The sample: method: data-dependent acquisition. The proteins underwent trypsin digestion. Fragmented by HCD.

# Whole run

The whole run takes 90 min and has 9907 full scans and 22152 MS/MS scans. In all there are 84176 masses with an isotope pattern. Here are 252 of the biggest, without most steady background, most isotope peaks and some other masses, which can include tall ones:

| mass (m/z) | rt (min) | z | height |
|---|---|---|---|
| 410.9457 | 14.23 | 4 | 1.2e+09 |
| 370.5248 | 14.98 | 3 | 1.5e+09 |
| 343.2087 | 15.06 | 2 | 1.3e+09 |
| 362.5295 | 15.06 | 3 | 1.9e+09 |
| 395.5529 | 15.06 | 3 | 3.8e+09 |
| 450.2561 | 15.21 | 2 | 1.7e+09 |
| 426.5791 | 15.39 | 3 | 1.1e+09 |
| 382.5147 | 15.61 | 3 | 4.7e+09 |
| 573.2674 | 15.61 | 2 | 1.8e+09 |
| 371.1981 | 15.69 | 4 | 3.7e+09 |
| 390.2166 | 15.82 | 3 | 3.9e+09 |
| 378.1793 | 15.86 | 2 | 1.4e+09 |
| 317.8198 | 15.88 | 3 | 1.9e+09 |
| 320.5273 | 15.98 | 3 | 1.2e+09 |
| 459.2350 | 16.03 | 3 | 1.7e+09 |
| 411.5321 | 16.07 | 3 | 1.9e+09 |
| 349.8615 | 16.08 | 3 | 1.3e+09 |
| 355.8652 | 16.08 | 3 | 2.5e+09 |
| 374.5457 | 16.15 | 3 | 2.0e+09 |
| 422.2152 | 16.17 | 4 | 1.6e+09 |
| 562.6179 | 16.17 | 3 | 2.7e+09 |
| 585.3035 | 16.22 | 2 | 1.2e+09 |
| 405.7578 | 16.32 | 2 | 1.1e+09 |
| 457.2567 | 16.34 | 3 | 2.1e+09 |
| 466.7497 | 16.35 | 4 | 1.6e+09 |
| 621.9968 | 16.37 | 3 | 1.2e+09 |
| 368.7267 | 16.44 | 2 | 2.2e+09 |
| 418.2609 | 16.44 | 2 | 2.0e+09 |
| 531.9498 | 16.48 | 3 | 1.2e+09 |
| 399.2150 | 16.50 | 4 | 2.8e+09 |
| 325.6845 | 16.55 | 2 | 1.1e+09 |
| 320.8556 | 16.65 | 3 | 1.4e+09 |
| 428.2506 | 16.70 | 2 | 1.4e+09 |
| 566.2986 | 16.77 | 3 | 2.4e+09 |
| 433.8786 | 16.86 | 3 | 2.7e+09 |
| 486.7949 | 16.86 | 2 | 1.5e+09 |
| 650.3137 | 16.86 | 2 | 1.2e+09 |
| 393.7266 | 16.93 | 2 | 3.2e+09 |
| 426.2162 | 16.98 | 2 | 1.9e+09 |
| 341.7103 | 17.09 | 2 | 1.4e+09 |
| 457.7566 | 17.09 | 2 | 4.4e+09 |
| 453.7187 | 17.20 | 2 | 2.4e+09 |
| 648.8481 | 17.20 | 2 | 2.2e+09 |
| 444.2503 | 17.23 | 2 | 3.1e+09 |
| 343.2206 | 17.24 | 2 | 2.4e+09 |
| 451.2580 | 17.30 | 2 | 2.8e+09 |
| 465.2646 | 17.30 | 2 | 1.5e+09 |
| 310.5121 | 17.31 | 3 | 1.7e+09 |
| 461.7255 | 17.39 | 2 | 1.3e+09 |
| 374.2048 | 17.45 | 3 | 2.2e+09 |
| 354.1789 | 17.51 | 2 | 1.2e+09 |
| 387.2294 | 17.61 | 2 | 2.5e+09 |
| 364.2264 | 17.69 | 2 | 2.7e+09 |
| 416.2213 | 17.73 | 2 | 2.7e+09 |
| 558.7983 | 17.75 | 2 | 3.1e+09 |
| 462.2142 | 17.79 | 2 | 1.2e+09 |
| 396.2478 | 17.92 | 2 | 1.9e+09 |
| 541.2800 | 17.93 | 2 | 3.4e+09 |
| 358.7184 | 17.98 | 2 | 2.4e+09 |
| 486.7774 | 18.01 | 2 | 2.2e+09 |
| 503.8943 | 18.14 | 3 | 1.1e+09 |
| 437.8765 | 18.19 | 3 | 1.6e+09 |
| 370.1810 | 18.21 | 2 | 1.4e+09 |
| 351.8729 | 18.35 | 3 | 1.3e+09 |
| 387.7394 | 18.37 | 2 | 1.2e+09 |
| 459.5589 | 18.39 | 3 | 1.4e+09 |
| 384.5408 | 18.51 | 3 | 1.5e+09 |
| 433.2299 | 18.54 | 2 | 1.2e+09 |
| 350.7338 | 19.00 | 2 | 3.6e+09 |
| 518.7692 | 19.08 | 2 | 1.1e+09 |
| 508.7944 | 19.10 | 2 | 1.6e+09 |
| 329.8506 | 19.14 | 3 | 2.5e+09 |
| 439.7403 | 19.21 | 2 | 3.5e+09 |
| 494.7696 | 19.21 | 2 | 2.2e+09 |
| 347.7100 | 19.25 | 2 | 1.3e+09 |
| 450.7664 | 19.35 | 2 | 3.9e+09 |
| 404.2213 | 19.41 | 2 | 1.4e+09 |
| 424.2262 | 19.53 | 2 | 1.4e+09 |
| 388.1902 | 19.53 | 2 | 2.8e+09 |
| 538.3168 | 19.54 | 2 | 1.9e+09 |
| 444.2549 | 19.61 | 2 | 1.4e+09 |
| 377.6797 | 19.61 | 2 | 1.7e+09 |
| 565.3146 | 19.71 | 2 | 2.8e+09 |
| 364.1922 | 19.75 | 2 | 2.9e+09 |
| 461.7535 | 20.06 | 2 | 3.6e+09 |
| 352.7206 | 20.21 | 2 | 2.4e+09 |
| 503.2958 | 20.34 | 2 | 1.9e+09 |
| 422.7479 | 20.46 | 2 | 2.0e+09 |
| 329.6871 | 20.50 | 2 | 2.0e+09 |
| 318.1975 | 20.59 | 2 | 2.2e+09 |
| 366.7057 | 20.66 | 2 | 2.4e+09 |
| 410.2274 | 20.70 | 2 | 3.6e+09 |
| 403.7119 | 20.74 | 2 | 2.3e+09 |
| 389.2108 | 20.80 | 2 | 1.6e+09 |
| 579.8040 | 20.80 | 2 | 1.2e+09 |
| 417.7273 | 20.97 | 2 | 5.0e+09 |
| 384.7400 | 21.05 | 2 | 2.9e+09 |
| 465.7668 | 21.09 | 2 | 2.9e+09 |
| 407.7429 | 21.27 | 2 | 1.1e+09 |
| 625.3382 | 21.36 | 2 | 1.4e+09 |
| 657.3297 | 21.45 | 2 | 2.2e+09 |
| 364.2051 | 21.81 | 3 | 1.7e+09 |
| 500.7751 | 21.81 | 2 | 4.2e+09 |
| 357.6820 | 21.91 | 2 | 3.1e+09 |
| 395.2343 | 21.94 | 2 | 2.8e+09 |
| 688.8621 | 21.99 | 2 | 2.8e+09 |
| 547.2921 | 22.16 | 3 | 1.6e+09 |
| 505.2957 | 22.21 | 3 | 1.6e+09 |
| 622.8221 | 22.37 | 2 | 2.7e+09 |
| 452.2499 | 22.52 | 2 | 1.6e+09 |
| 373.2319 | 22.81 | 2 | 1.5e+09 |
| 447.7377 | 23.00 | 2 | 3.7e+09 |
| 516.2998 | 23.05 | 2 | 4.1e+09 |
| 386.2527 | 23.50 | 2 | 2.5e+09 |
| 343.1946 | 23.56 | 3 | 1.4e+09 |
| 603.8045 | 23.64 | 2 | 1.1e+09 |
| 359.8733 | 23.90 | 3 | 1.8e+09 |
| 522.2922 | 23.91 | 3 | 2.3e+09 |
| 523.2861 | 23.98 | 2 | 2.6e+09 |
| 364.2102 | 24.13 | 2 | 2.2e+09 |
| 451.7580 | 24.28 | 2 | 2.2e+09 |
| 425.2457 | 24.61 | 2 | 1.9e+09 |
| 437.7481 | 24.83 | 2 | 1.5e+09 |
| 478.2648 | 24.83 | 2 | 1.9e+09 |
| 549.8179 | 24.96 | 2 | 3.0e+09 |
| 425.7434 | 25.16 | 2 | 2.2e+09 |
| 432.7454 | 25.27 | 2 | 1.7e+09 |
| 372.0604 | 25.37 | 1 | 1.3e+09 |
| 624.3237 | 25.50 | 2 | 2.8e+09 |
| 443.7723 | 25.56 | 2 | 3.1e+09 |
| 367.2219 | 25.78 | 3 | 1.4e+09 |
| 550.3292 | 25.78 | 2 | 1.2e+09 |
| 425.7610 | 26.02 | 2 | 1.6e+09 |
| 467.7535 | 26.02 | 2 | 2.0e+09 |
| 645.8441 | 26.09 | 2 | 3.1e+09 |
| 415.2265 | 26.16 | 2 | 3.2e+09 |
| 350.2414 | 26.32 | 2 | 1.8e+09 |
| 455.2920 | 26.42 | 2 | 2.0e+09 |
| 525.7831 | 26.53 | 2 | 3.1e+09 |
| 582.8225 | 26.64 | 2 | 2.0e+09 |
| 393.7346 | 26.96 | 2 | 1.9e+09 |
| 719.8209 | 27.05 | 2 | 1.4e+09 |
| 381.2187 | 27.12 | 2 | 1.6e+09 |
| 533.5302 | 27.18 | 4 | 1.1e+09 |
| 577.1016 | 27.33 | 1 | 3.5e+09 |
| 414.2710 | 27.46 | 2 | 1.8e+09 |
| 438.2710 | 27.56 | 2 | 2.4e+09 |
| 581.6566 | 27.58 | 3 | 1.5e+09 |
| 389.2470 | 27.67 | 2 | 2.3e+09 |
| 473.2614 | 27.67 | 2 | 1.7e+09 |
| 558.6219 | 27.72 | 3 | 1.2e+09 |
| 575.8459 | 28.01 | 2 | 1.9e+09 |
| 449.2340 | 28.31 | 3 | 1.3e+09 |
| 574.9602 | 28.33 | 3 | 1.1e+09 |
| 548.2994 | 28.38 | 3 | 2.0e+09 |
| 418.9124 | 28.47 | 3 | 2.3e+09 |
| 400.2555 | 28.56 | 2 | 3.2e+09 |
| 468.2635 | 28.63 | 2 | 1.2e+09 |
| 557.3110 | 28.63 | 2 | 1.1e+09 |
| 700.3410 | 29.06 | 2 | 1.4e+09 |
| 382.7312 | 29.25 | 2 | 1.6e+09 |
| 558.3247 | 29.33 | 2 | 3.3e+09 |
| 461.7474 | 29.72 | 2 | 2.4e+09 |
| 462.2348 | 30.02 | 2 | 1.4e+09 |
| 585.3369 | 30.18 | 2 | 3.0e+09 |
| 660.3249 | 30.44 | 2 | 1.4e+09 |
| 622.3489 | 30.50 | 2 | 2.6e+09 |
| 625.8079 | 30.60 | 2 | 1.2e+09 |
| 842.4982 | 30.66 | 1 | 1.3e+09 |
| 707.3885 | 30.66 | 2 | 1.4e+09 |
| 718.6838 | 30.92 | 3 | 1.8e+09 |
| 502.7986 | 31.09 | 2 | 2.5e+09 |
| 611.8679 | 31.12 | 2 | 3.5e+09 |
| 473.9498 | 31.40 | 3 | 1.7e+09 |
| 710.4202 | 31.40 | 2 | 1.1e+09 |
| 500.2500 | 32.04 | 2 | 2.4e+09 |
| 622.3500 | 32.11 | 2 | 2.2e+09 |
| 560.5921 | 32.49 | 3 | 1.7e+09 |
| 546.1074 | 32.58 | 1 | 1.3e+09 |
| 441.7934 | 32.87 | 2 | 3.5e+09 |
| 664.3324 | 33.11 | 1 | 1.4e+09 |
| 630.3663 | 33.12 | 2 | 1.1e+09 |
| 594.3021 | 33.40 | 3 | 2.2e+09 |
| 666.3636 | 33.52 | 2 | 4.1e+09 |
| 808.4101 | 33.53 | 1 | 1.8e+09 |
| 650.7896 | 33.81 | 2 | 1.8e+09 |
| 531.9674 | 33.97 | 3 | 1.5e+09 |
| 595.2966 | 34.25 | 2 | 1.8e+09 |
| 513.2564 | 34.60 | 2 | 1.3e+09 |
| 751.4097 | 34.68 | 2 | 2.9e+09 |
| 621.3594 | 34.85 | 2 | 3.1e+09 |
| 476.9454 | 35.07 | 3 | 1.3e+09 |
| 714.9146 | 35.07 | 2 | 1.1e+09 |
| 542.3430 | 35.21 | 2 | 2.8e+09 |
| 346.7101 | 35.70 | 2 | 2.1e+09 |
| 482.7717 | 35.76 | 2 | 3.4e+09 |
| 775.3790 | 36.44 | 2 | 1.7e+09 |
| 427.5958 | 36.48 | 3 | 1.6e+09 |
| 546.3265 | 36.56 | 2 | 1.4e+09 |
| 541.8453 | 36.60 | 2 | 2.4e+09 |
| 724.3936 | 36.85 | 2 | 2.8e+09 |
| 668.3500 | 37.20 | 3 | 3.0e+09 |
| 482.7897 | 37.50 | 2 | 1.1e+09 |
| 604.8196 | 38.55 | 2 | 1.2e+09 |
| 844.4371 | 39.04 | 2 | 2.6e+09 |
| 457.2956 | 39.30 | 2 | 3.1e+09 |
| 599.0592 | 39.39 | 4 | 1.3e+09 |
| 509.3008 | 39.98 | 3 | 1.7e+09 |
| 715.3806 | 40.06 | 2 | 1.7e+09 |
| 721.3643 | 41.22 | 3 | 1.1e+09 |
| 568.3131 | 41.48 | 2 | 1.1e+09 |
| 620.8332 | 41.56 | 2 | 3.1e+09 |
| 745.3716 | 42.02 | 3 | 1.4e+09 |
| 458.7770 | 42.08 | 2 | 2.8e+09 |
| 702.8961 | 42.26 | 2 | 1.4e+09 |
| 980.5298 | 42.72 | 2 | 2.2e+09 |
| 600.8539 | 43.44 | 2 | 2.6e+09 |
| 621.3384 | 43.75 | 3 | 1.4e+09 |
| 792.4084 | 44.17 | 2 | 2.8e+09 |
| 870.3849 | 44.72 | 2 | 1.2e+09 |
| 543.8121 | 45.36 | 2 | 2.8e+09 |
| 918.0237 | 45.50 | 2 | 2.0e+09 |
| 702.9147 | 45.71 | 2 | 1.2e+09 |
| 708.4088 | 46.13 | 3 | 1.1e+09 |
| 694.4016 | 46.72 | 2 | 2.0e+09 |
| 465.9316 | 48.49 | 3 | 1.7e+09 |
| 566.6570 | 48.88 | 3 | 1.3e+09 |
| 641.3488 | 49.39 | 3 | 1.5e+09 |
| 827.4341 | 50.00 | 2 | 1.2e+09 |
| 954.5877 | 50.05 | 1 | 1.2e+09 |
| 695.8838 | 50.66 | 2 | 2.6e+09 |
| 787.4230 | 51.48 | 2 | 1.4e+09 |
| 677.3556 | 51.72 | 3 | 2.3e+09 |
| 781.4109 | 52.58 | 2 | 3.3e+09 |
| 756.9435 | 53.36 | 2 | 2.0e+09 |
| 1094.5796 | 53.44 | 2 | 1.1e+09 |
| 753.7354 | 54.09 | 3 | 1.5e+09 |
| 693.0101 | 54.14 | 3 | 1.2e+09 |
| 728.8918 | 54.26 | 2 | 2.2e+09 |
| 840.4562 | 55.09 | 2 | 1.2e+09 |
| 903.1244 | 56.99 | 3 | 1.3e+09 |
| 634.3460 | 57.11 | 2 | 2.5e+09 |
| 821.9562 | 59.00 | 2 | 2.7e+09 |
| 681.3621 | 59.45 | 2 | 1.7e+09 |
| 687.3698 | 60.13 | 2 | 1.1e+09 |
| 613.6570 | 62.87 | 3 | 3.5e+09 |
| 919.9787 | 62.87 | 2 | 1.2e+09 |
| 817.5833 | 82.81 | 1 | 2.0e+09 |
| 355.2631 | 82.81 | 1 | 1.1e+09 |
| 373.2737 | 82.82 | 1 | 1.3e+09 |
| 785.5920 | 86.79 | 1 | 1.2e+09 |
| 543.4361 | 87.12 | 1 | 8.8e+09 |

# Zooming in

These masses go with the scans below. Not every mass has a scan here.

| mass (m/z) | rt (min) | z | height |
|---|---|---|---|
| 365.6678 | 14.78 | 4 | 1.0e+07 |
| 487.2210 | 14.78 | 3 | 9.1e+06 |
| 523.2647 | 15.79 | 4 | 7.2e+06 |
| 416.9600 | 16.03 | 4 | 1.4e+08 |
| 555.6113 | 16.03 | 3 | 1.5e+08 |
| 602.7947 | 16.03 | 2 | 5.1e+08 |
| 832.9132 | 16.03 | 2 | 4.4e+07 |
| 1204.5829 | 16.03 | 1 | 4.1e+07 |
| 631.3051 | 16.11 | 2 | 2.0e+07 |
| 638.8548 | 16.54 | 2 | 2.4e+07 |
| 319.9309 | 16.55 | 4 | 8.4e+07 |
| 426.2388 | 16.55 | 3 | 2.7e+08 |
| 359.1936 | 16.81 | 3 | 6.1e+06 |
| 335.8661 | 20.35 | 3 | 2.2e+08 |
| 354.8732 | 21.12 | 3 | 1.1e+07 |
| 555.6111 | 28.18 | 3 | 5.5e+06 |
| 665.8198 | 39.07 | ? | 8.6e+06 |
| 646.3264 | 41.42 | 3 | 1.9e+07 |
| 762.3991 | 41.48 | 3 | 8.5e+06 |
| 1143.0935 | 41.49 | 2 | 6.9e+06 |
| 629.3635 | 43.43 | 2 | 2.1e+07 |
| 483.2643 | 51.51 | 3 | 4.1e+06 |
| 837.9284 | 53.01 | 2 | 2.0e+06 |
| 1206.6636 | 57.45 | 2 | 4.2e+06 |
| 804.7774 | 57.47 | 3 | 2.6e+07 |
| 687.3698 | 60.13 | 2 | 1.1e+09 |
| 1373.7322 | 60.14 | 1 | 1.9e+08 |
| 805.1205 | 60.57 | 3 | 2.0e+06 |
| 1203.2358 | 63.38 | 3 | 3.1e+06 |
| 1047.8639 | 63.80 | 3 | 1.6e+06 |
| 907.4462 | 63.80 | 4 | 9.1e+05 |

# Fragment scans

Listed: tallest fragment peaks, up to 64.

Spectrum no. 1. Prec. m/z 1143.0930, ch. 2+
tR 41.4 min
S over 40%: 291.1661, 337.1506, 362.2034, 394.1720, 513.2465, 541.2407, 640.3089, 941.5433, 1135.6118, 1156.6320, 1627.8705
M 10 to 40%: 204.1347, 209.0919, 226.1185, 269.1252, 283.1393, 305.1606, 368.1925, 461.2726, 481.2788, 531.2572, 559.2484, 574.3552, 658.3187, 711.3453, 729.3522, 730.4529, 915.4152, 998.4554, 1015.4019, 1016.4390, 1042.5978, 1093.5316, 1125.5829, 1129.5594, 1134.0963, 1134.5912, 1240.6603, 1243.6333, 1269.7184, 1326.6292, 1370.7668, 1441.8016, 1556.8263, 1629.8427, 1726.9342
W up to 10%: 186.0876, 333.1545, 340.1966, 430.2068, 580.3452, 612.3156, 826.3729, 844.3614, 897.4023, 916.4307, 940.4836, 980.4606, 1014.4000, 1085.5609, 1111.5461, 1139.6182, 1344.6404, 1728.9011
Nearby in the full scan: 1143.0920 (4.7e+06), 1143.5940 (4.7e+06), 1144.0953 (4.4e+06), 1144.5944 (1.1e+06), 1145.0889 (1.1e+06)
Candidates, best first:
1. EPQGFVADATINTPNGVLVASGK | near certain
Fragment annotation:
ion	m/z
y2	204.1347
y3	291.1661
y4	362.2034
y5	461.2726
y6	574.3552
y8	730.4529
y10	941.5433
y11	1042.5978
y12	1156.6320
y13	1269.7184
y14	1370.7668
y15	1441.8016
y16	1556.8263
y17	1627.8705
y18	1726.9342
b5	559.2484
b6	658.3187
b7	729.3522
b9	915.4152
b11	1129.5594
b13	1344.6404
y12-NH3	1139.6182
b2-H2O	209.0919
b3-H2O	337.1506
b4-H2O	394.1720
b5-H2O	541.2407
b6-H2O	640.3089
b7-H2O	711.3453
b8-H2O	826.3729
b9-H2O	897.4023
b10-H2O	998.4554
b11-H2O	1111.5461
b13-H2O	1326.6292
a5	531.2572
precursor-H2O^2+	1134.0963
precursor-NH3^2+	1134.5912
int QG	186.0876
int PQ	226.1185
int PNG	269.1252
int PQG	283.1393
int QGF	333.1545
int PNGV	368.1925
int PQGF	430.2068
int PNGVL	481.2788
int PNGVLV	580.3452

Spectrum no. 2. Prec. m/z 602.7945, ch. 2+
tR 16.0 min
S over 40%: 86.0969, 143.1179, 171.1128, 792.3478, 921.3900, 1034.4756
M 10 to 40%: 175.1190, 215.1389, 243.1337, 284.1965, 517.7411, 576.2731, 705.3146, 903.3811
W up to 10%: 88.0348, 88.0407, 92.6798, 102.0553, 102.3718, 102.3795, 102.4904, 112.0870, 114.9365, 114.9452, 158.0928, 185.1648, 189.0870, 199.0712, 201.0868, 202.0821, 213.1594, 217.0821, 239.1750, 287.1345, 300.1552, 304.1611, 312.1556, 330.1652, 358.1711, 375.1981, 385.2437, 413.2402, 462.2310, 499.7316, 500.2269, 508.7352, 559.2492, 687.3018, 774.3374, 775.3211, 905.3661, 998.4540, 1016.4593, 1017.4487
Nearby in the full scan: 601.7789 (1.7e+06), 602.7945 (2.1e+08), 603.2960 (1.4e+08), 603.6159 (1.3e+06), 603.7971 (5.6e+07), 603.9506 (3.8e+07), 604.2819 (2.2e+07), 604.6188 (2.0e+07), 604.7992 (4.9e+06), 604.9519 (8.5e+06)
Candidates, best first:
1. AVIESENSAER | near certain
Fragment annotation:
ion	m/z
y1	175.1190
y2	304.1611
y3	375.1981
y4	462.2310
y5	576.2731
y6	705.3146
y7	792.3478
y8	921.3900
y9	1034.4756
y9^2+	517.7411
b2	171.1128
b3	284.1965
b4	413.2402
y1-NH3	158.0928
y2-NH3	287.1345
y3-NH3	358.1711
y5-NH3	559.2492
y6-H2O	687.3018
y7-H2O	774.3374
y7-NH3	775.3211
y8-H2O	903.3811
y9-H2O	1016.4593
y9-NH3	1017.4487
y9-H2O^2+	508.7352
a2	143.1179
a4	385.2437
int VI-CO	185.1648
int ES-CO	189.0870
int ES-H2O	199.0712
int AE	201.0868
int NS	202.0821
int VI	213.1594
int IE-CO	215.1389
int ES	217.0821
int IE	243.1337
int IES-H2O	312.1556
int IES	330.1652
Imm-L/I	86.0969
Imm-E	102.0553
Imm-R-NH3	112.0870

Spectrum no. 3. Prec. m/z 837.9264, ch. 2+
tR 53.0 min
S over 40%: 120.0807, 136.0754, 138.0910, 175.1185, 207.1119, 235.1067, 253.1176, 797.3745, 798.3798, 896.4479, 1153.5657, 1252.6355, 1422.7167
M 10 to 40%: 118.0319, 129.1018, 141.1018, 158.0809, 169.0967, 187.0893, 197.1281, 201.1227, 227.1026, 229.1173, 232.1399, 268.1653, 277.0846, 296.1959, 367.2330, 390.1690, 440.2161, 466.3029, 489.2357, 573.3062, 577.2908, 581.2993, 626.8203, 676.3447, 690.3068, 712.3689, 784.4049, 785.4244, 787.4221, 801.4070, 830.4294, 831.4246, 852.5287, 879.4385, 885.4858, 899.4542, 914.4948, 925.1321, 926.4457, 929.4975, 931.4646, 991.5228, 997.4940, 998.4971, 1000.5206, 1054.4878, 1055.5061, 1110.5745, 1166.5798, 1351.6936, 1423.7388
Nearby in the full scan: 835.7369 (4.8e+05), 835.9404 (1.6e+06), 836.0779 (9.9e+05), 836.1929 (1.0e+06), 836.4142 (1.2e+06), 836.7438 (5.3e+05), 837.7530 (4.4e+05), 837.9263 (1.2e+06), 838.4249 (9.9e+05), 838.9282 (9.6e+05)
Candidates, best first:
1. DFNEALVHQVVVAYA | near certain
Fragment annotation:
ion	m/z
y2	253.1176
b6	690.3068
b8	926.4457
b9	1054.4878
b10	1153.5657
b10^2+	577.2908
b11	1252.6355
b11^2+	626.8203
b12	1351.6936
b12^2+	676.3447
b13	1422.7167
b14-H2O^2+	784.4049
a2	235.1067
Imm-F	120.0807
Imm-Y	136.0754

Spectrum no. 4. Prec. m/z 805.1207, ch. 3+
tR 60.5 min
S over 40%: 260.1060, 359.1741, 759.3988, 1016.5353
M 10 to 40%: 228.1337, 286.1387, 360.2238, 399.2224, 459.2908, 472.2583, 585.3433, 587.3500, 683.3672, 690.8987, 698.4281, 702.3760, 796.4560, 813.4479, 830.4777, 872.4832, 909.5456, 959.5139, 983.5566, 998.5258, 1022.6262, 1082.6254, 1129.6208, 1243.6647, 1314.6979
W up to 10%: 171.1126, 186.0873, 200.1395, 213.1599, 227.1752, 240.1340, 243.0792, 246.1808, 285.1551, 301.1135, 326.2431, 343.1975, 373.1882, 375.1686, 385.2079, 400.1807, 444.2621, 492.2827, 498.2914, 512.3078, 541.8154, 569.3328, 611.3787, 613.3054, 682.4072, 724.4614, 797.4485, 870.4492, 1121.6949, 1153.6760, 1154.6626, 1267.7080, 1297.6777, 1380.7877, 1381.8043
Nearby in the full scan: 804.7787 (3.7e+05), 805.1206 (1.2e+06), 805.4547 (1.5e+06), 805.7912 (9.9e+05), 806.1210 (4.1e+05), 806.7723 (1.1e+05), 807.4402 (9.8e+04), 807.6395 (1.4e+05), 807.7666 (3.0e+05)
Candidates, best first:
1. M[+15.9949]QVILLDK[+42.0106]VANLGSLGDQVNVK as its M+1 isotope | very likely
Fragment annotation:
ion	m/z
y2	246.1808
y3	360.2238
y4	459.2908
y5	587.3500
y6	702.3760
y7	759.3988
y8	872.4832
y9	959.5139
y10	1016.5353
y11	1129.6208
y12	1243.6647
y13	1314.6979
b3	375.1686
y3-NH3	343.1975
y10-H2O	998.5258
y13-NH3	1297.6777
int VA	171.1126
int AN	186.0873
int QV-CO	200.1395
int VI	213.1599
int IL	227.1752
int QV	228.1337
int VAN	285.1551
int DK[+42.0106]	286.1387
int GDQ	301.1135
int VIL	326.2431
int DK[+42.0106]V	385.2079
int LDK[+42.0106]	399.2224
int GDQV	400.1807
int LDK[+42.0106]V	498.2914
int LLDK[+42.0106]	512.3078

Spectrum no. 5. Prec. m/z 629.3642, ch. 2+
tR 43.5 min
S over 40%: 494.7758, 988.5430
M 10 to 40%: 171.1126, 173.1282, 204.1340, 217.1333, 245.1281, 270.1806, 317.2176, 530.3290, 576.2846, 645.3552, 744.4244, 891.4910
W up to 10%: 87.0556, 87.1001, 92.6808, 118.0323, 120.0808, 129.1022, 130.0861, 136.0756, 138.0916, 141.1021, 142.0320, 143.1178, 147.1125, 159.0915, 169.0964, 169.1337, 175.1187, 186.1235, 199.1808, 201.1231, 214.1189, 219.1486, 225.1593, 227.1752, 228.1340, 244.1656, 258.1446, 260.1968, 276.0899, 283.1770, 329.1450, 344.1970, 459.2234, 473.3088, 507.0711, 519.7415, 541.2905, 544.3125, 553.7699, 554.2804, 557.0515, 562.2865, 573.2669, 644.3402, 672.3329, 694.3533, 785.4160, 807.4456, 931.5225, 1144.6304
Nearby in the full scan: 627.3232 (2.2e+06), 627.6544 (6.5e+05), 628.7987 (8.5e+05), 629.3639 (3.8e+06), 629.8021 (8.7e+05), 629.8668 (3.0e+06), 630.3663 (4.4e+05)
Candidates, best first:
1. IGVPFVDGGVIK[+57.0215] | long shot
2. IGVPFVD[+57.0215]GGVIK | long shot
Fragment annotation, assuming the first:
ion	m/z
y1	204.1340
y2	317.2176
y4	473.3088
y5	530.3290
y6	645.3552
y7	744.4244
y8	891.4910
y9	988.5430
y9^2+	494.7758
y10^2+	544.3125
y11	1144.6304
b2	171.1126
b3	270.1806
b8	785.4160
y1-H2O	186.1235
a2	143.1178
int GGV	214.1189
int PF-CO	217.1333
int PF	245.1281
int VDGG	329.1450
int VPF	344.1970
int PFVD	459.2234
int PFVDGG	573.2669
Imm-F	120.0808

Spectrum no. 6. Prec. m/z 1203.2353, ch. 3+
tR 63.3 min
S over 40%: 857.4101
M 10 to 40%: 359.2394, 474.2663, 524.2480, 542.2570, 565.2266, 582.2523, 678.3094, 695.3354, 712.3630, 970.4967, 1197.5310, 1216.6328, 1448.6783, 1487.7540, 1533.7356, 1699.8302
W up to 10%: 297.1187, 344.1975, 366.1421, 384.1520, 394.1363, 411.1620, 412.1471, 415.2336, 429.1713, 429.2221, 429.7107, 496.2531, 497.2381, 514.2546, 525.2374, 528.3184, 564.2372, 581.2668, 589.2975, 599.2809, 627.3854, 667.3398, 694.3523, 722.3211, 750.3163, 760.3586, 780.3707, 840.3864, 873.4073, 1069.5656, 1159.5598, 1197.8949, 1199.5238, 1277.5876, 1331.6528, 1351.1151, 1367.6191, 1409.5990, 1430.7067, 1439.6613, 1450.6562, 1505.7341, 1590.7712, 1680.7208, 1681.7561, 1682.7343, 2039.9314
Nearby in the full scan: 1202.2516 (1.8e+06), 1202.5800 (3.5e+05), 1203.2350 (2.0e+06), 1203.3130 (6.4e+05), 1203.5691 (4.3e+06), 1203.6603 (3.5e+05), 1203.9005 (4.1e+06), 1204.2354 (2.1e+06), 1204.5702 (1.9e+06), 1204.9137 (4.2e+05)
Candidates, best first:
1. EANNLGIPVFAIVDTNSDPDGVDFVIPGNDDAIR plus a calcium ion in place of two protons (+37.947 Da), site not determined | toss-up
Fragment annotation:
ion	m/z
y3	359.2394
y4	474.2663
y5	589.2975
y7	760.3586
y8	857.4101
y9	970.4967
y10	1069.5656
y11	1216.6328
y12	1331.6528
y13	1430.7067
y14	1487.7540
y16	1699.8302
y27^2+	1448.6783
y29^2+	1533.7356
b4	429.1713
b5	542.2570
b6	599.2809
b7	712.3630
y8-NH3	840.3864
y27-H2O^2+	1439.6613
b3-H2O	297.1187
b4-H2O	411.1620
b4-NH3	412.1471
b5-H2O	524.2480
b5-NH3	525.2374
b6-H2O	581.2668
b6-NH3	582.2523
b7-H2O	694.3523
b7-NH3	695.3354
int PVF	344.1975
int PGND	384.1520
int PVFA	415.2336
int PVFAI	528.3184
int PVFAIV	627.3854

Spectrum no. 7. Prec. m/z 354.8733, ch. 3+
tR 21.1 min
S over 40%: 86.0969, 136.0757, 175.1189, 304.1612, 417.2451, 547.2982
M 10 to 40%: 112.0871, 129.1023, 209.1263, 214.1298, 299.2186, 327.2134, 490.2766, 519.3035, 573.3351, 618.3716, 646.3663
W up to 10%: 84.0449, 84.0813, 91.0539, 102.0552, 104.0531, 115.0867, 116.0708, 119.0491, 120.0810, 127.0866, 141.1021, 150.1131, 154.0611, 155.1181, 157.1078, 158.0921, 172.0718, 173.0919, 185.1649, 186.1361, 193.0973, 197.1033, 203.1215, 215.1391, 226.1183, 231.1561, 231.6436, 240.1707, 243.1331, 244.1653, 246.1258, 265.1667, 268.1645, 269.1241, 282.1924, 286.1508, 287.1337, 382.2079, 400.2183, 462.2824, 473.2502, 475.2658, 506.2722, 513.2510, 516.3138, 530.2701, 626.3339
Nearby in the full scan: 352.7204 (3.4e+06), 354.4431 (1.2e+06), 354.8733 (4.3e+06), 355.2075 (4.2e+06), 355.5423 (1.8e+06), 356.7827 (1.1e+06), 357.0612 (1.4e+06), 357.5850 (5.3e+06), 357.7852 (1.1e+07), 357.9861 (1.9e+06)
Candidates, best first:
1. [+57.0215]-RIYGVLER | likely
2. [+57.0215]-RLYGVLER | long shot
Fragment annotation, assuming the first:
ion	m/z
y1	175.1189
y2	304.1612
y3	417.2451
y3^2+	209.1263
y4	516.3138
y5	573.3351
b1	214.1298
b2	327.2134
b3	490.2766
b4	547.2982
b5	646.3663
y1-H2O	157.1078
y1-NH3	158.0921
y2-H2O	286.1508
y2-NH3	287.1337
y3-NH3	400.2183
b3-NH3	473.2502
b4-NH3	530.2701
a1	186.1361
a2	299.2186
a3	462.2824
a4	519.3035
a5	618.3716
int LE-CO	215.1391
int LE	243.1331
Imm-E-H2O	84.0449
Imm-L/I	86.0969
Imm-E	102.0552
Imm-R-NH3	112.0871
Imm-Y	136.0757

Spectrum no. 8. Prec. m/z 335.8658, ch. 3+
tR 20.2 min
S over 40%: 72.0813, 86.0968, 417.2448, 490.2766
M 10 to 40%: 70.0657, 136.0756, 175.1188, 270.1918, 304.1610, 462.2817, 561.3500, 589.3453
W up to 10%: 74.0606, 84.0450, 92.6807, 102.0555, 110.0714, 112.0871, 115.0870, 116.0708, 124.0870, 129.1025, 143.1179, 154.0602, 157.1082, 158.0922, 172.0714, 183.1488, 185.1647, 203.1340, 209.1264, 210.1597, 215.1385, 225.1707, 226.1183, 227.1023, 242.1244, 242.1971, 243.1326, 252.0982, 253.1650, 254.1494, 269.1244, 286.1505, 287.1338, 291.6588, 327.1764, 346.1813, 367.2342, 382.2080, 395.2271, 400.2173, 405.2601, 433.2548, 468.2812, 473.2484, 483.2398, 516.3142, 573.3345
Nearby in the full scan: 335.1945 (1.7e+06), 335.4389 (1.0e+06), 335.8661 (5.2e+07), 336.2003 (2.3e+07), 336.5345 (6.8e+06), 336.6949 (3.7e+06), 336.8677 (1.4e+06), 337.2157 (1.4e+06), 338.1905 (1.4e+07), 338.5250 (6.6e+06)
Candidates, best first:
1. RIYGVLER | likely
2. RLYGVLER | long shot
Fragment annotation, assuming the first:
ion	m/z
y1	175.1188
y2	304.1610
y3	417.2448
y3^2+	209.1264
y4	516.3142
y5	573.3345
b2	270.1918
b3	433.2548
b4	490.2766
b5	589.3453
y1-H2O	157.1082
y1-NH3	158.0922
y2-H2O	286.1505
y2-NH3	287.1338
y3-NH3	400.2173
b2-NH3	253.1650
b4-NH3	473.2484
a2	242.1971
a3	405.2601
a4	462.2817
a5	561.3500
int LE-CO	215.1385
int LE	243.1326
Imm-V	72.0813
Imm-E-H2O	84.0450
Imm-L/I	86.0968
Imm-E	102.0555
Imm-R-NH3	112.0871
Imm-Y	136.0756

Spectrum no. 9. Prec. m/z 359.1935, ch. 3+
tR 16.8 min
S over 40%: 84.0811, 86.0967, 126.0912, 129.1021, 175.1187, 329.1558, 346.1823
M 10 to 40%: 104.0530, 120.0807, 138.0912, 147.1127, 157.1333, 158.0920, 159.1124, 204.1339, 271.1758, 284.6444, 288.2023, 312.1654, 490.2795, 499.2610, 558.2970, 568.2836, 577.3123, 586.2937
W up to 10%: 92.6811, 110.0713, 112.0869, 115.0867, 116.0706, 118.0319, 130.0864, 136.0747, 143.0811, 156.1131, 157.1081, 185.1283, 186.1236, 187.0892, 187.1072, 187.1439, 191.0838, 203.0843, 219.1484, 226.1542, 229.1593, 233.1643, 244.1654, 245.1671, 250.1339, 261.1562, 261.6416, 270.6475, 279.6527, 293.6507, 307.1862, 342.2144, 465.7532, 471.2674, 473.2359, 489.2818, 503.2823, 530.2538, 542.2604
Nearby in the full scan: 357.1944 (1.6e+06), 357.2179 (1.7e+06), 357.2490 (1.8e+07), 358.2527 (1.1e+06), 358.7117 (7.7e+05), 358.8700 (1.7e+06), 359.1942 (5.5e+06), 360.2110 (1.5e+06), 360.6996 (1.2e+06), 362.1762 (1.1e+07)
Candidates, best first:
1. RGDK[+42.0106]SMALR | very likely
Fragment annotation:
ion	m/z
y1	175.1187
y2	288.2023
y4	490.2795
y5	577.3123
b3	329.1558
b4	499.2610
b4^2+	250.1339
b5	586.2937
b5^2+	293.6507
y1-H2O	157.1081
y1-NH3	158.0920
y2-NH3	271.1758
y3-NH3	342.2144
b5-H2O	568.2836
b5-H2O^2+	284.6444
a4	471.2674
a5	558.2970
Imm-L/I	86.0967
Imm-M	104.0530
Imm-R-NH3	112.0869
Imm-K(ac)-NH3	126.0912

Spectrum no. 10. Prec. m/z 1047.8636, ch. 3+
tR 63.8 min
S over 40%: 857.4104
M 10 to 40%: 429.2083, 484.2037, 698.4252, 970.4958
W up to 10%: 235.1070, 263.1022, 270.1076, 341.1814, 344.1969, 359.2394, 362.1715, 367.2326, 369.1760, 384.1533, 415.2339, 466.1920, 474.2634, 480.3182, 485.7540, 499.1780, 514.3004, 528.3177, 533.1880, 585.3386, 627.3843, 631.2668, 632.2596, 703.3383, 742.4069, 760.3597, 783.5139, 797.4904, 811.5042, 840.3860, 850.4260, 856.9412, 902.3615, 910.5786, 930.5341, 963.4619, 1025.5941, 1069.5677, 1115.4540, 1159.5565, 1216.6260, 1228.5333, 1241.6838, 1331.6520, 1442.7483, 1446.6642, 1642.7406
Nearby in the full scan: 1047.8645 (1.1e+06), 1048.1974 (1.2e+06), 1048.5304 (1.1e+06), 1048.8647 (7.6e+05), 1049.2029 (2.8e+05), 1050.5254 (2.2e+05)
Candidates, best first:
1. LGIPVFAIVDTNSDPDGVDFVIPGNDDAIR | near certain
Fragment annotation:
ion	m/z
y3	359.2394
y4	474.2634
y6	703.3383
y7	760.3597
y8	857.4104
y8^2+	429.2083
y9	970.4958
y9^2+	485.7540
y10	1069.5677
y11	1216.6260
y12	1331.6520
y16^2+	850.4260
b5	480.3182
b6	627.3843
b7	698.4252
b8	811.5042
b9	910.5786
b10	1025.5941
b14	1442.7483
y8-NH3	840.3860
a8	783.5139
int DF-CO	235.1070
int DF	263.1022
int PDG	270.1076
int PVF	344.1969
int VDF	362.1715
int GIPV	367.2326
int PDGV	369.1760
int PGND	384.1533
int PVFA	415.2339
int PDGVD	484.2037
int PGNDD	499.1780
int PVFAI	528.3177

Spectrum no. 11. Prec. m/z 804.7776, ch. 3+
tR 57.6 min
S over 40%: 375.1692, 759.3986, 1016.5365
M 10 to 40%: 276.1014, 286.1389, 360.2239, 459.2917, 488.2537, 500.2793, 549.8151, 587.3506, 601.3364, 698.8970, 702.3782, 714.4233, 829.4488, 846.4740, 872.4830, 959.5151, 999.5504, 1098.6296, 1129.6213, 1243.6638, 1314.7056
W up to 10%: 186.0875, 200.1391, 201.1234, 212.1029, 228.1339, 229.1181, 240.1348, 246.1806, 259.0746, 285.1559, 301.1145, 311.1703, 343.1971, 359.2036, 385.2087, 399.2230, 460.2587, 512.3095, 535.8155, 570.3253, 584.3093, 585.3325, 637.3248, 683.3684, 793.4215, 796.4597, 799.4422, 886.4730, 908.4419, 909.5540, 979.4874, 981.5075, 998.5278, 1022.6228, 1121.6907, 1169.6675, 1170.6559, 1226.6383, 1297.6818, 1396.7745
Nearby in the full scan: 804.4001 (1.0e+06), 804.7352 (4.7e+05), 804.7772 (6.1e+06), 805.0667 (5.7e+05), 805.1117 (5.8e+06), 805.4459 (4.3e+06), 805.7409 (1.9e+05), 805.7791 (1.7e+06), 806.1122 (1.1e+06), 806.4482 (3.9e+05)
Candidates, best first:
1. M[+15.9949]QVILLDK[+42.0106]VANLGSLGDQVNVK | near certain
Fragment annotation:
ion	m/z
y2	246.1806
y3	360.2239
y4	459.2917
y5	587.3506
y6	702.3782
y7	759.3986
y8	872.4830
y9	959.5151
y10	1016.5365
y11	1129.6213
y12	1243.6638
y13	1314.7056
b2	276.1014
b3	375.1692
b4	488.2537
b5	601.3364
b6	714.4233
b7	829.4488
b8	999.5504
b8^2+	500.2793
b9	1098.6296
b9^2+	549.8151
b10	1169.6675
b10^2+	585.3325
b12	1396.7745
b12^2+	698.8970
y3-NH3	343.1971
y5-NH3	570.3253
y10-H2O	998.5278
y12-NH3	1226.6383
y13-NH3	1297.6818
b2-CH4SO	212.1029
b2-NH3	259.0746
b3-CH4SO	311.1703
b5-NH3	584.3093
a4	460.2587
int AN	186.0875
int QV-CO	200.1391
int SL	201.1234
int QV	228.1339
int LD	229.1181
int VAN	285.1559
int DK[+42.0106]	286.1389
int GDQ	301.1145
int DK[+42.0106]V	385.2087
int LDK[+42.0106]	399.2230
int LLDK[+42.0106]	512.3095

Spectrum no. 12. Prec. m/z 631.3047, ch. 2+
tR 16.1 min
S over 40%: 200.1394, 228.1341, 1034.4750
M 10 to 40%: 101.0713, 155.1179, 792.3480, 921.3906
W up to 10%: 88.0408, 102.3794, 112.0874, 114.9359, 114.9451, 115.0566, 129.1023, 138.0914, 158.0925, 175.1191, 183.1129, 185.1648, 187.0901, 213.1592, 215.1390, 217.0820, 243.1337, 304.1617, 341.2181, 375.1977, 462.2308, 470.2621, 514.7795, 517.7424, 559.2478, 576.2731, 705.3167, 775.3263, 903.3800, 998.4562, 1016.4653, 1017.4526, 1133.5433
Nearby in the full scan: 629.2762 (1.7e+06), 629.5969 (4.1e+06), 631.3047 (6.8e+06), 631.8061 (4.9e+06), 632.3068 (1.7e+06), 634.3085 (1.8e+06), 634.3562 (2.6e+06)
Compared with scan 2, this peptide measures about 57.02 Da heavier. Shared peaks include that scan's y3, y4, y5, y6, y7, y8, y9 and y9^2+. Shifted by that mass: that scan's b2 to 228.1341, b3 to 341.2181, b4 to 470.2621.
Candidates, best first:
1. [+57.0215]-AVIESENSAER | likely
Fragment annotation:
ion	m/z
y1	175.1191
y2	304.1617
y3	375.1977
y4	462.2308
y5	576.2731
y6	705.3167
y7	792.3480
y8	921.3906
y9	1034.4750
y9^2+	517.7424
y10	1133.5433
b2	228.1341
b3	341.2181
b4	470.2621
y1-NH3	158.0925
y5-NH3	559.2478
y7-NH3	775.3263
y8-H2O	903.3800
y9-H2O	1016.4653
y9-NH3	1017.4526
a1	101.0713
a2	200.1394
int VI-CO	185.1648
int VI	213.1592
int IE-CO	215.1390
int ES	217.0820
int IE	243.1337
Imm-R-NH3	112.0874

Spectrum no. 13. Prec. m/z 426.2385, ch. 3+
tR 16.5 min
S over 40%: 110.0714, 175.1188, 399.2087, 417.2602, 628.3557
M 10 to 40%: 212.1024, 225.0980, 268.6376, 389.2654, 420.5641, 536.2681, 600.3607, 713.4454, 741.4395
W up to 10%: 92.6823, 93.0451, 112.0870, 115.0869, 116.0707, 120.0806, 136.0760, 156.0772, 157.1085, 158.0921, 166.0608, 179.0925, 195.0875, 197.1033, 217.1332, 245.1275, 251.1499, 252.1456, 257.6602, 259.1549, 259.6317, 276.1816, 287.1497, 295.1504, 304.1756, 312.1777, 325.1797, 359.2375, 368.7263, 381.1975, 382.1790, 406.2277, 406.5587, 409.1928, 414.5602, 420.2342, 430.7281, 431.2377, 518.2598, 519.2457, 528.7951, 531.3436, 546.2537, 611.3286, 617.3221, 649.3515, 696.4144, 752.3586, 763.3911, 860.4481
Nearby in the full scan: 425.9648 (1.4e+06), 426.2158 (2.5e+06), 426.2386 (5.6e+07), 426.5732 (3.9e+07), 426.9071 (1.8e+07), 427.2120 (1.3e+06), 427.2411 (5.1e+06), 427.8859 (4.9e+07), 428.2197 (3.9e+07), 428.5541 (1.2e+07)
Candidates, best first:
1. RFLPNLHSHR | near certain
Fragment annotation:
ion	m/z
y1	175.1188
y2	312.1777
y3	399.2087
y4	536.2681
y4^2+	268.6376
y5	649.3515
y5^2+	325.1797
y6	763.3911
y7	860.4481
y7^2+	430.7281
b2	304.1756
b3	417.2602
b4^2+	257.6602
b5	628.3557
b6	741.4395
y1-H2O	157.1085
y1-NH3	158.0921
y2-NH3	295.1504
y3-H2O	381.1975
y3-NH3	382.1790
y4-H2O	518.2598
y4-NH3	519.2457
y4-H2O^2+	259.6317
b2-NH3	287.1497
b5-NH3	611.3286
b7-NH3^2+	431.2377
a2	276.1816
a3	389.2654
a5	600.3607
a6	713.4454
precursor-H2O^3+	420.2342
precursor-NH3^3+	420.5641
int HS-CO	197.1033
int PN	212.1024
int HS	225.0980
int LH	251.1499
Imm-H	110.0714
Imm-R-NH3	112.0870
Imm-F	120.0806

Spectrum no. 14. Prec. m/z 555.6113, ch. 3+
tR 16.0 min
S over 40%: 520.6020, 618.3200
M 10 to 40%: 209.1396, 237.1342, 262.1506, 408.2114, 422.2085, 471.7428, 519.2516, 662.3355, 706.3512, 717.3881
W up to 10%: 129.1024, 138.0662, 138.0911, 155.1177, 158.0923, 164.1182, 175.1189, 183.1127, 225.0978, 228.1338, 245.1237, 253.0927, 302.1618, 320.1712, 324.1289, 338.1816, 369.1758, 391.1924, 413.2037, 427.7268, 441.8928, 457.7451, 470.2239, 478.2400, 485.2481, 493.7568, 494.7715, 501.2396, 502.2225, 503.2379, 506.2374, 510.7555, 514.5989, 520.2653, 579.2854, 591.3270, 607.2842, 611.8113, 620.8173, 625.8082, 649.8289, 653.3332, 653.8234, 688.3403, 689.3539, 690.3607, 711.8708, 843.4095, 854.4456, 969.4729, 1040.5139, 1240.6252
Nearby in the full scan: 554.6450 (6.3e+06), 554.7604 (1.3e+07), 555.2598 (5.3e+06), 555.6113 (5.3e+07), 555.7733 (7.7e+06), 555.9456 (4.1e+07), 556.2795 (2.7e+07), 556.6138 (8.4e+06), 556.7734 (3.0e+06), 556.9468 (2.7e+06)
Candidates, best first:
1. HVM[+57.0215]SIADHVVQESR | very likely
Fragment annotation:
ion	m/z
y1	175.1189
y2	262.1506
y3	391.1924
y4	519.2516
y5	618.3200
y6	717.3881
y7	854.4456
y7^2+	427.7268
y8	969.4729
y9	1040.5139
y11	1240.6252
y11^2+	620.8173
b2	237.1342
y1-NH3	158.0923
y2-NH3	245.1237
y4-H2O	501.2396
y4-NH3	502.2225
y11-H2O^2+	611.8113
a2	209.1396
int DH-CO	225.0978
int VQ	228.1338
int DH	253.0927
int ADH	324.1289

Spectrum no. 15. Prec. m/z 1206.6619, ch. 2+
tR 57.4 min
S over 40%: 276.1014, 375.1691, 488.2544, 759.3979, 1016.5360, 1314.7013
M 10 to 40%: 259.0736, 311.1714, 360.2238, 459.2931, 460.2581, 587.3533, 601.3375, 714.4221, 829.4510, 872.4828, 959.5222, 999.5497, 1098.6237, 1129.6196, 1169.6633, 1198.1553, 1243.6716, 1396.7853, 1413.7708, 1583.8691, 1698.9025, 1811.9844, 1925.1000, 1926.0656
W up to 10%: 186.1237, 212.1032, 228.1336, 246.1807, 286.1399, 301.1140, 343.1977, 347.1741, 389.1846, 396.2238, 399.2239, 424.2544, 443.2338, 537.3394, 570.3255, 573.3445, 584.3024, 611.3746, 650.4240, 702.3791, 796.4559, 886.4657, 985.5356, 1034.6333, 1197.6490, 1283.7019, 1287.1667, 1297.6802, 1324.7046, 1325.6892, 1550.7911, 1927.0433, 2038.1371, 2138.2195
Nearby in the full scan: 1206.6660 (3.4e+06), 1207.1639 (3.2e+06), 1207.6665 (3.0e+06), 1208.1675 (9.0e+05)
Same neutral mass as scan 11, in a different charge state and at about the same time. The peaks in common include that scan's y6, y7, y8, y9, y10, y11, y12 and y13.
Candidates, best first:
1. M[+15.9949]QVILLDK[+42.0106]VANLGSLGDQVNVK | near certain
Fragment annotation:
ion	m/z
y2	246.1807
y3	360.2238
y4	459.2931
y5	587.3533
y6	702.3791
y7	759.3979
y8	872.4828
y9	959.5222
y10	1016.5360
y11	1129.6196
y12	1243.6716
y13	1314.7013
y14	1413.7708
y15	1583.8691
y16	1698.9025
y17	1811.9844
y19	2038.1371
b2	276.1014
b3	375.1691
b4	488.2544
b5	601.3375
b6	714.4221
b7	829.4510
b8	999.5497
b9	1098.6237
b10	1169.6633
b11	1283.7019
b12	1396.7853
y3-NH3	343.1977
y5-NH3	570.3255
y13-NH3	1297.6802
b2-CH4SO	212.1032
b2-NH3	259.0736
b3-CH4SO	311.1714
b4-CH4SO	424.2544
b5-CH4SO	537.3394
b6-CH4SO	650.4240
a3	347.1741
a4	460.2581
a5	573.3445
precursor-H2O^2+	1197.6490
precursor-NH3^2+	1198.1553
int QV	228.1336
int DK[+42.0106]	286.1399
int GDQ	301.1140
int LDK[+42.0106]	399.2239

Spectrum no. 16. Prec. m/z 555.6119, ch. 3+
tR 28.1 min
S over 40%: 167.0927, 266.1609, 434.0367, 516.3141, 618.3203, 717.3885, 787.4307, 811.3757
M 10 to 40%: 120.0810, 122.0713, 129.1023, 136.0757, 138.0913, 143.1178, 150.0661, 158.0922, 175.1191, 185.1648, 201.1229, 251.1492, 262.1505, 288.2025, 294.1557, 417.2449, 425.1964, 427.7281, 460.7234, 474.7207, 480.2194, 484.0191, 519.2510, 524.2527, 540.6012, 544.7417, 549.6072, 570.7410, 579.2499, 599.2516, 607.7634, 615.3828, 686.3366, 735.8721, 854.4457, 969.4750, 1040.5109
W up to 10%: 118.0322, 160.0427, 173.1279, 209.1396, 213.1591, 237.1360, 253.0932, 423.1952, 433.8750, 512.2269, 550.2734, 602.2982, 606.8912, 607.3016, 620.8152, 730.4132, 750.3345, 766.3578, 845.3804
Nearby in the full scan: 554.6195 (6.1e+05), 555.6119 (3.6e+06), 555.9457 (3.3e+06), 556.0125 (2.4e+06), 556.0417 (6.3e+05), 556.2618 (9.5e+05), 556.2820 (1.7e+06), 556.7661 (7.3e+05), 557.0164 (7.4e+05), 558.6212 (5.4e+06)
Same precursor as scan 14, but 12 min later. A modification may sit on another residue here, which would move the fragments between the two sites. The peaks in common include that scan's y4, y5, y6, y7, y7^2+, y8, y9 and y11^2+.
Candidates, best first:
1. H[+57.0215]VMSIADHVVQESR | likely
2. [+57.0215]-HVMSIADHVVQESR | long shot
Fragment annotation, assuming the first:
ion	m/z
y1	175.1191
y2	262.1505
y4	519.2510
y5	618.3203
y6	717.3885
y7	854.4457
y7^2+	427.7281
y8	969.4750
y9	1040.5109
y11^2+	620.8152
y12^2+	686.3366
y13^2+	735.8721
b2	294.1557
b3	425.1964
b4	512.2269
b7	811.3757
b8^2+	474.7207
b9^2+	524.2527
y1-NH3	158.0922
b5-H2O	607.3016
a1	167.0927
a2	266.1609
precursor-H2O^3+	549.6072
int SI-CO	173.1279
int SI	201.1229
int HV-CO	209.1396
int HV	237.1360
int DH	253.0932
int ADHV	423.1952

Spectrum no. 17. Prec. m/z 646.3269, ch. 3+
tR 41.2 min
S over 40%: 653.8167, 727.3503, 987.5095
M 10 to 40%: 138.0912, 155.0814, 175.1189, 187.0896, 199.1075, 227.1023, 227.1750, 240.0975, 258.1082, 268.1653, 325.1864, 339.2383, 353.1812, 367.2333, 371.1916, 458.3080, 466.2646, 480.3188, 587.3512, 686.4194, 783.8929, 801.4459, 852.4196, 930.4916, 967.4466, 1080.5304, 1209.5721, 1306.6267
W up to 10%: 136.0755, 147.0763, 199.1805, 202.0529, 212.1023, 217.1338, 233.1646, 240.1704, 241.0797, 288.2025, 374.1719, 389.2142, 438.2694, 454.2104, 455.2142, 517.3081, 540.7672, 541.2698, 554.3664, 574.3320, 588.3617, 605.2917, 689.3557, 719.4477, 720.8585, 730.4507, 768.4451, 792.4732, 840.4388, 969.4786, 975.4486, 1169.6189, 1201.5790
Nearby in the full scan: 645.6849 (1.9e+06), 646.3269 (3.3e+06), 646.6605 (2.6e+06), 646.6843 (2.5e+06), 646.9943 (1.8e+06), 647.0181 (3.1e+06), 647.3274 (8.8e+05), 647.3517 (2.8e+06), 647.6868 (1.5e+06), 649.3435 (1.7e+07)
Candidates, best first:
1. EQIIFPEIDYDK[+57.0215]VDR | toss-up
2. EQIIFPEIDYD[+57.0215]KVDR | long shot
Fragment annotation, assuming the first:
ion	m/z
y1	175.1189
y3	389.2142
y4	574.3320
y5	689.3557
y6	852.4196
y7	967.4466
y8	1080.5304
y8^2+	540.7672
y9	1209.5721
y9^2+	605.2917
y10	1306.6267
y10^2+	653.8167
y11^2+	727.3503
y12^2+	783.8929
y13^2+	840.4388
b2	258.1082
b3	371.1916
b2-H2O	240.0975
b2-NH3	241.0797
b3-H2O	353.1812
b4-H2O	466.2646
int PE-CO	199.1075
int II-CO	199.1805
int PE	227.1023
int II	227.1750
int FPE	374.1719
int PEID	455.2142
Imm-Y	136.0755
y8^2+ iso1	541.2698

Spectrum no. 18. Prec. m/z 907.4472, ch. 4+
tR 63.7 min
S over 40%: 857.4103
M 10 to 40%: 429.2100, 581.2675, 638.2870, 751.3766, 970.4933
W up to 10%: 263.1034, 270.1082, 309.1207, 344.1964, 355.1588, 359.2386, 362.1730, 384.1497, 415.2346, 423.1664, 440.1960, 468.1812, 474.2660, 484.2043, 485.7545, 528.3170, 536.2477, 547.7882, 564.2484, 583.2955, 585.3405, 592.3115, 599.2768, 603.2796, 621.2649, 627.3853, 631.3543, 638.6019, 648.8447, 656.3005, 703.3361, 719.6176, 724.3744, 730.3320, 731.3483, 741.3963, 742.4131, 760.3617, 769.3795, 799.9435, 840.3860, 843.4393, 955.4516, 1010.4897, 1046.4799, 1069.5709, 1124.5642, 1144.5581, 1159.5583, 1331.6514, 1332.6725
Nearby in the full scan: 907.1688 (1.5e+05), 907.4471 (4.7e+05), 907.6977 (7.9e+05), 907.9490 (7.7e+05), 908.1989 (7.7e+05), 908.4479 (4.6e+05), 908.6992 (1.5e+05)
Candidates, best first:
1. [+57.0215]-EANNLGIPVFAIVDTNSDPDGVDFVIPGNDDAIR | long shot
2. E[+57.0215]ANNLGIPVFAIVDTNSDPDGVDFVIPGNDDAIR | long shot
Fragment annotation, assuming the first:
ion	m/z
y3	359.2386
y4	474.2660
y6	703.3361
y7	760.3617
y8	857.4103
y8^2+	429.2100
y9	970.4933
y9^2+	485.7545
y10	1069.5709
y12	1331.6514
b5	599.2768
b6	656.3005
b7	769.3795
y8-NH3	840.3860
b4-H2O	468.1812
b5-H2O	581.2675
b6-H2O	638.2870
b7-H2O	751.3766
int DF	263.1034
int PDG	270.1082
int PVF	344.1964
int VDF	362.1730
int PGND	384.1497
int PVFA	415.2346
int PDGVD	484.2043
int PVFAI	528.3170
int PVFAIV	627.3853

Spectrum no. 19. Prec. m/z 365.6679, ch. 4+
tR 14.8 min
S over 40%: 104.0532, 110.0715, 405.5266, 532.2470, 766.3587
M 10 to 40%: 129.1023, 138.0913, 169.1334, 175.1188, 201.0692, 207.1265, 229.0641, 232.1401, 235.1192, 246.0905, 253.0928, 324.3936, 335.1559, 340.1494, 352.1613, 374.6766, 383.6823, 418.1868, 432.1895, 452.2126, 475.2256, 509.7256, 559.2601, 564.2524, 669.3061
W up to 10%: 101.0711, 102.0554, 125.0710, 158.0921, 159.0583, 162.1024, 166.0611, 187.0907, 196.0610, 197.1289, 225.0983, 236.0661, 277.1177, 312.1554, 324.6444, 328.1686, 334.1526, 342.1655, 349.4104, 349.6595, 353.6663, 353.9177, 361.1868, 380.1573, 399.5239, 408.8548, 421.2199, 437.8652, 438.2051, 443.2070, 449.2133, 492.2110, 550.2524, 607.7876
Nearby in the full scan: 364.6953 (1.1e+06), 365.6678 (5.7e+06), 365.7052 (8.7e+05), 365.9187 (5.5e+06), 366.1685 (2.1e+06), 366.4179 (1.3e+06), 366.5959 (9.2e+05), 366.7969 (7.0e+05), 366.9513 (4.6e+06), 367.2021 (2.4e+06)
Candidates, best first:
1. MNPVDHPHGGGEGR | near certain
Fragment annotation:
ion	m/z
y1	175.1188
y2	232.1401
y3	361.1868
y5	475.2256
y6	532.2470
y7	669.3061
y7^2+	335.1559
y8	766.3587
y8^2+	383.6823
y9^2+	452.2126
y10^2+	509.7256
y10^3+	340.1494
y11^2+	559.2601
y12^2+	607.7876
y12^3+	405.5266
b2	246.0905
y1-NH3	158.0921
y8-H2O^2+	374.6766
y9-H2O^2+	443.2070
y11-H2O^2+	550.2524
b2-NH3	229.0641
int PV-CO	169.1334
int PV	197.1289
int DH-CO	225.0983
int HP	235.1192
int DH	253.0928
int PVD	312.1554
int VDH	352.1613
int PVDH	449.2133
Imm-E	102.0554
Imm-M	104.0532
Imm-H	110.0715

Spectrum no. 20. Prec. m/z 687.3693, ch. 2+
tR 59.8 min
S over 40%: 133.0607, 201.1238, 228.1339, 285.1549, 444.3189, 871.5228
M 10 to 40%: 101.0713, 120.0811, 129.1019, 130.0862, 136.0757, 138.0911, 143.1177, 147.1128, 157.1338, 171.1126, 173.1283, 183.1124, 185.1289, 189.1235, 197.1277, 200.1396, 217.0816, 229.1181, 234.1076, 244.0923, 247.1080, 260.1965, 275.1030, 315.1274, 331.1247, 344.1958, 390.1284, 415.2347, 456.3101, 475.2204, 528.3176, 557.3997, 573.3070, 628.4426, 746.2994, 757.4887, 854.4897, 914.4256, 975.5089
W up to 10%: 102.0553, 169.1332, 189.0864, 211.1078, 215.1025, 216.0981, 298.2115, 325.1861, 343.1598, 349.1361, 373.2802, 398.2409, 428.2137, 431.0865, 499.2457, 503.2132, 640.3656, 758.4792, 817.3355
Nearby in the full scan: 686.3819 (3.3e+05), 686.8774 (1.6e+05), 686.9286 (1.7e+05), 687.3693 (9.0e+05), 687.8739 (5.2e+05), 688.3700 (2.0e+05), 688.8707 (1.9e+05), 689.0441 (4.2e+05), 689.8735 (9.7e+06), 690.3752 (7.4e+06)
Candidates, best first:
1. [-17.0265]-QYDINEAIALLK | near certain
Fragment annotation:
ion	m/z
y1	147.1128
y2	260.1965
y3	373.2802
y4	444.3189
y5	557.3997
y6	628.4426
y7	757.4887
y8	871.5228
b2	275.1030
b3	390.1284
b4	503.2132
b6	746.2994
b7	817.3355
y1-H2O	129.1019
y1-NH3	130.0862
y8-NH3	854.4897
a2	247.1080
a4	475.2204
int IAL	298.2115
int NEA	315.1274
int DIN	343.1598
int INEA	428.2137
Imm-Q	101.0713
Imm-E	102.0553
Imm-Y	136.0757

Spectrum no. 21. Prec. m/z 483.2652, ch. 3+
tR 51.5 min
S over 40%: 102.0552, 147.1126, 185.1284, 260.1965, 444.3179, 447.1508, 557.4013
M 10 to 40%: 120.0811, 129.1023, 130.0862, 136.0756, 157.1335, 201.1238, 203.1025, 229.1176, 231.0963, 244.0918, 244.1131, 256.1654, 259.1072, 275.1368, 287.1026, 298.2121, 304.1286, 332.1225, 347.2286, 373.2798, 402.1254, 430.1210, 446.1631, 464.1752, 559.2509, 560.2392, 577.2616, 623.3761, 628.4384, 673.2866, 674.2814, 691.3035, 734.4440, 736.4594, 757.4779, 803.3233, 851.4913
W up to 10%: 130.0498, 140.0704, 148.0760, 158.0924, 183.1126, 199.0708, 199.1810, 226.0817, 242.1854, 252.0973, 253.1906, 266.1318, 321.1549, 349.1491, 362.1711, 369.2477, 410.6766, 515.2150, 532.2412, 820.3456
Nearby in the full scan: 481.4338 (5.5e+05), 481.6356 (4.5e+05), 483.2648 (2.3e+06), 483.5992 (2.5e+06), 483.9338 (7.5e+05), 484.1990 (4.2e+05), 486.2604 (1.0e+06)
Candidates, best first:
1. [+57.0215]-QYDINEAIALLK | long shot
Fragment annotation:
ion	m/z
y1	147.1126
y2	260.1965
y3	373.2798
y4	444.3179
y5	557.4013
y6	628.4384
y7	757.4779
b2	349.1491
b3	464.1752
b4	577.2616
b5	691.3035
b6	820.3456
y1-H2O	129.1023
y1-NH3	130.0862
y2-H2O	242.1854
b2-NH3	332.1225
b3-H2O	446.1631
b3-NH3	447.1508
b4-H2O	559.2509
b4-NH3	560.2392
b5-H2O	673.2866
b5-NH3	674.2814
b6-NH3	803.3233
a1	158.0924
a2	321.1549
int AI-CO	157.1335
int AI	185.1284
int DI-CO	201.1238
int NE-H2O	226.0817
int DI	229.1176
int NE	244.0918
int AIA	256.1654
int IAL	298.2121
int AIAL	369.2477
Imm-E	102.0552
Imm-Y	136.0756

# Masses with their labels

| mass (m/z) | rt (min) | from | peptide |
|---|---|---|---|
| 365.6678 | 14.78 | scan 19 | MNPVDHPHGGGEGR |
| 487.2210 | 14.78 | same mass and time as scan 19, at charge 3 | MNPVDHPHGGGEGR |
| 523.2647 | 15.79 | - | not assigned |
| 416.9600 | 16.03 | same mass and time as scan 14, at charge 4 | HVM[+57.0215]SIADHVVQESR |
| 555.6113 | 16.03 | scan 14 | HVM[+57.0215]SIADHVVQESR |
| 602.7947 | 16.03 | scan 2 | AVIESENSAER |
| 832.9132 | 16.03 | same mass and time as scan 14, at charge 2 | HVM[+57.0215]SIADHVVQESR |
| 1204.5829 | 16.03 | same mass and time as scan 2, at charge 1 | AVIESENSAER |
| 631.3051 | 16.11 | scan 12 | [+57.0215]-AVIESENSAER (uncertain) |
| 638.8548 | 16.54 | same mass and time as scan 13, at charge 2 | RFLPNLHSHR |
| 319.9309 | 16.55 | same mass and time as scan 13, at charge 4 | RFLPNLHSHR |
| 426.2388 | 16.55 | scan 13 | RFLPNLHSHR |
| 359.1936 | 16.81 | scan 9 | RGDK[+42.0106]SMALR |
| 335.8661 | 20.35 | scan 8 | RIYGVLER (I or L uncertain) |
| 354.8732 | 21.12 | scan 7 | [+57.0215]-RIYGVLER (I or L uncertain) |
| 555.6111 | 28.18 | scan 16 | H[+57.0215]VMSIADHVVQESR (site uncertain) |
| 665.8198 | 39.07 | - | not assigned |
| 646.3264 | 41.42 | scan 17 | EQIIFPEIDYDK[+57.0215]VDR (only a guess) |
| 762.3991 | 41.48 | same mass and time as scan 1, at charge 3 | EPQGFVADATINTPNGVLVASGK |
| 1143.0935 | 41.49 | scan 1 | EPQGFVADATINTPNGVLVASGK |
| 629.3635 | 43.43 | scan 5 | IGVPFVDGGVIK[+57.0215] (only a guess) |
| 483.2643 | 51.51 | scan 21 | [+57.0215]-QYDINEAIALLK (only a guess) |
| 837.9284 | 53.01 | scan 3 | DFNEALVHQVVVAYA |
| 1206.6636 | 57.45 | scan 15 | M[+15.9949]QVILLDK[+42.0106]VANLGSLGDQVNVK |
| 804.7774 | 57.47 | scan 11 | M[+15.9949]QVILLDK[+42.0106]VANLGSLGDQVNVK |
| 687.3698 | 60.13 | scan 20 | [-17.0265]-QYDINEAIALLK |
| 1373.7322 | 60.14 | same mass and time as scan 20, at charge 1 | [-17.0265]-QYDINEAIALLK |
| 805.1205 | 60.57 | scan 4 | M[+15.9949]QVILLDK[+42.0106]VANLGSLGDQVNVK as its M+1 isotope |
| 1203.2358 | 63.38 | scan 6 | EANNLGIPVFAIVDTNSDPDGVDFVIPGNDDAIR plus a calcium ion in place of two protons (+37.947 Da), site not determined (only a guess) |
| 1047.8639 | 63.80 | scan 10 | LGIPVFAIVDTNSDPDGVDFVIPGNDDAIR |
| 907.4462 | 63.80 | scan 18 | [+57.0215]-EANNLGIPVFAIVDTNSDPDGVDFVIPGNDDAIR (only a guess) |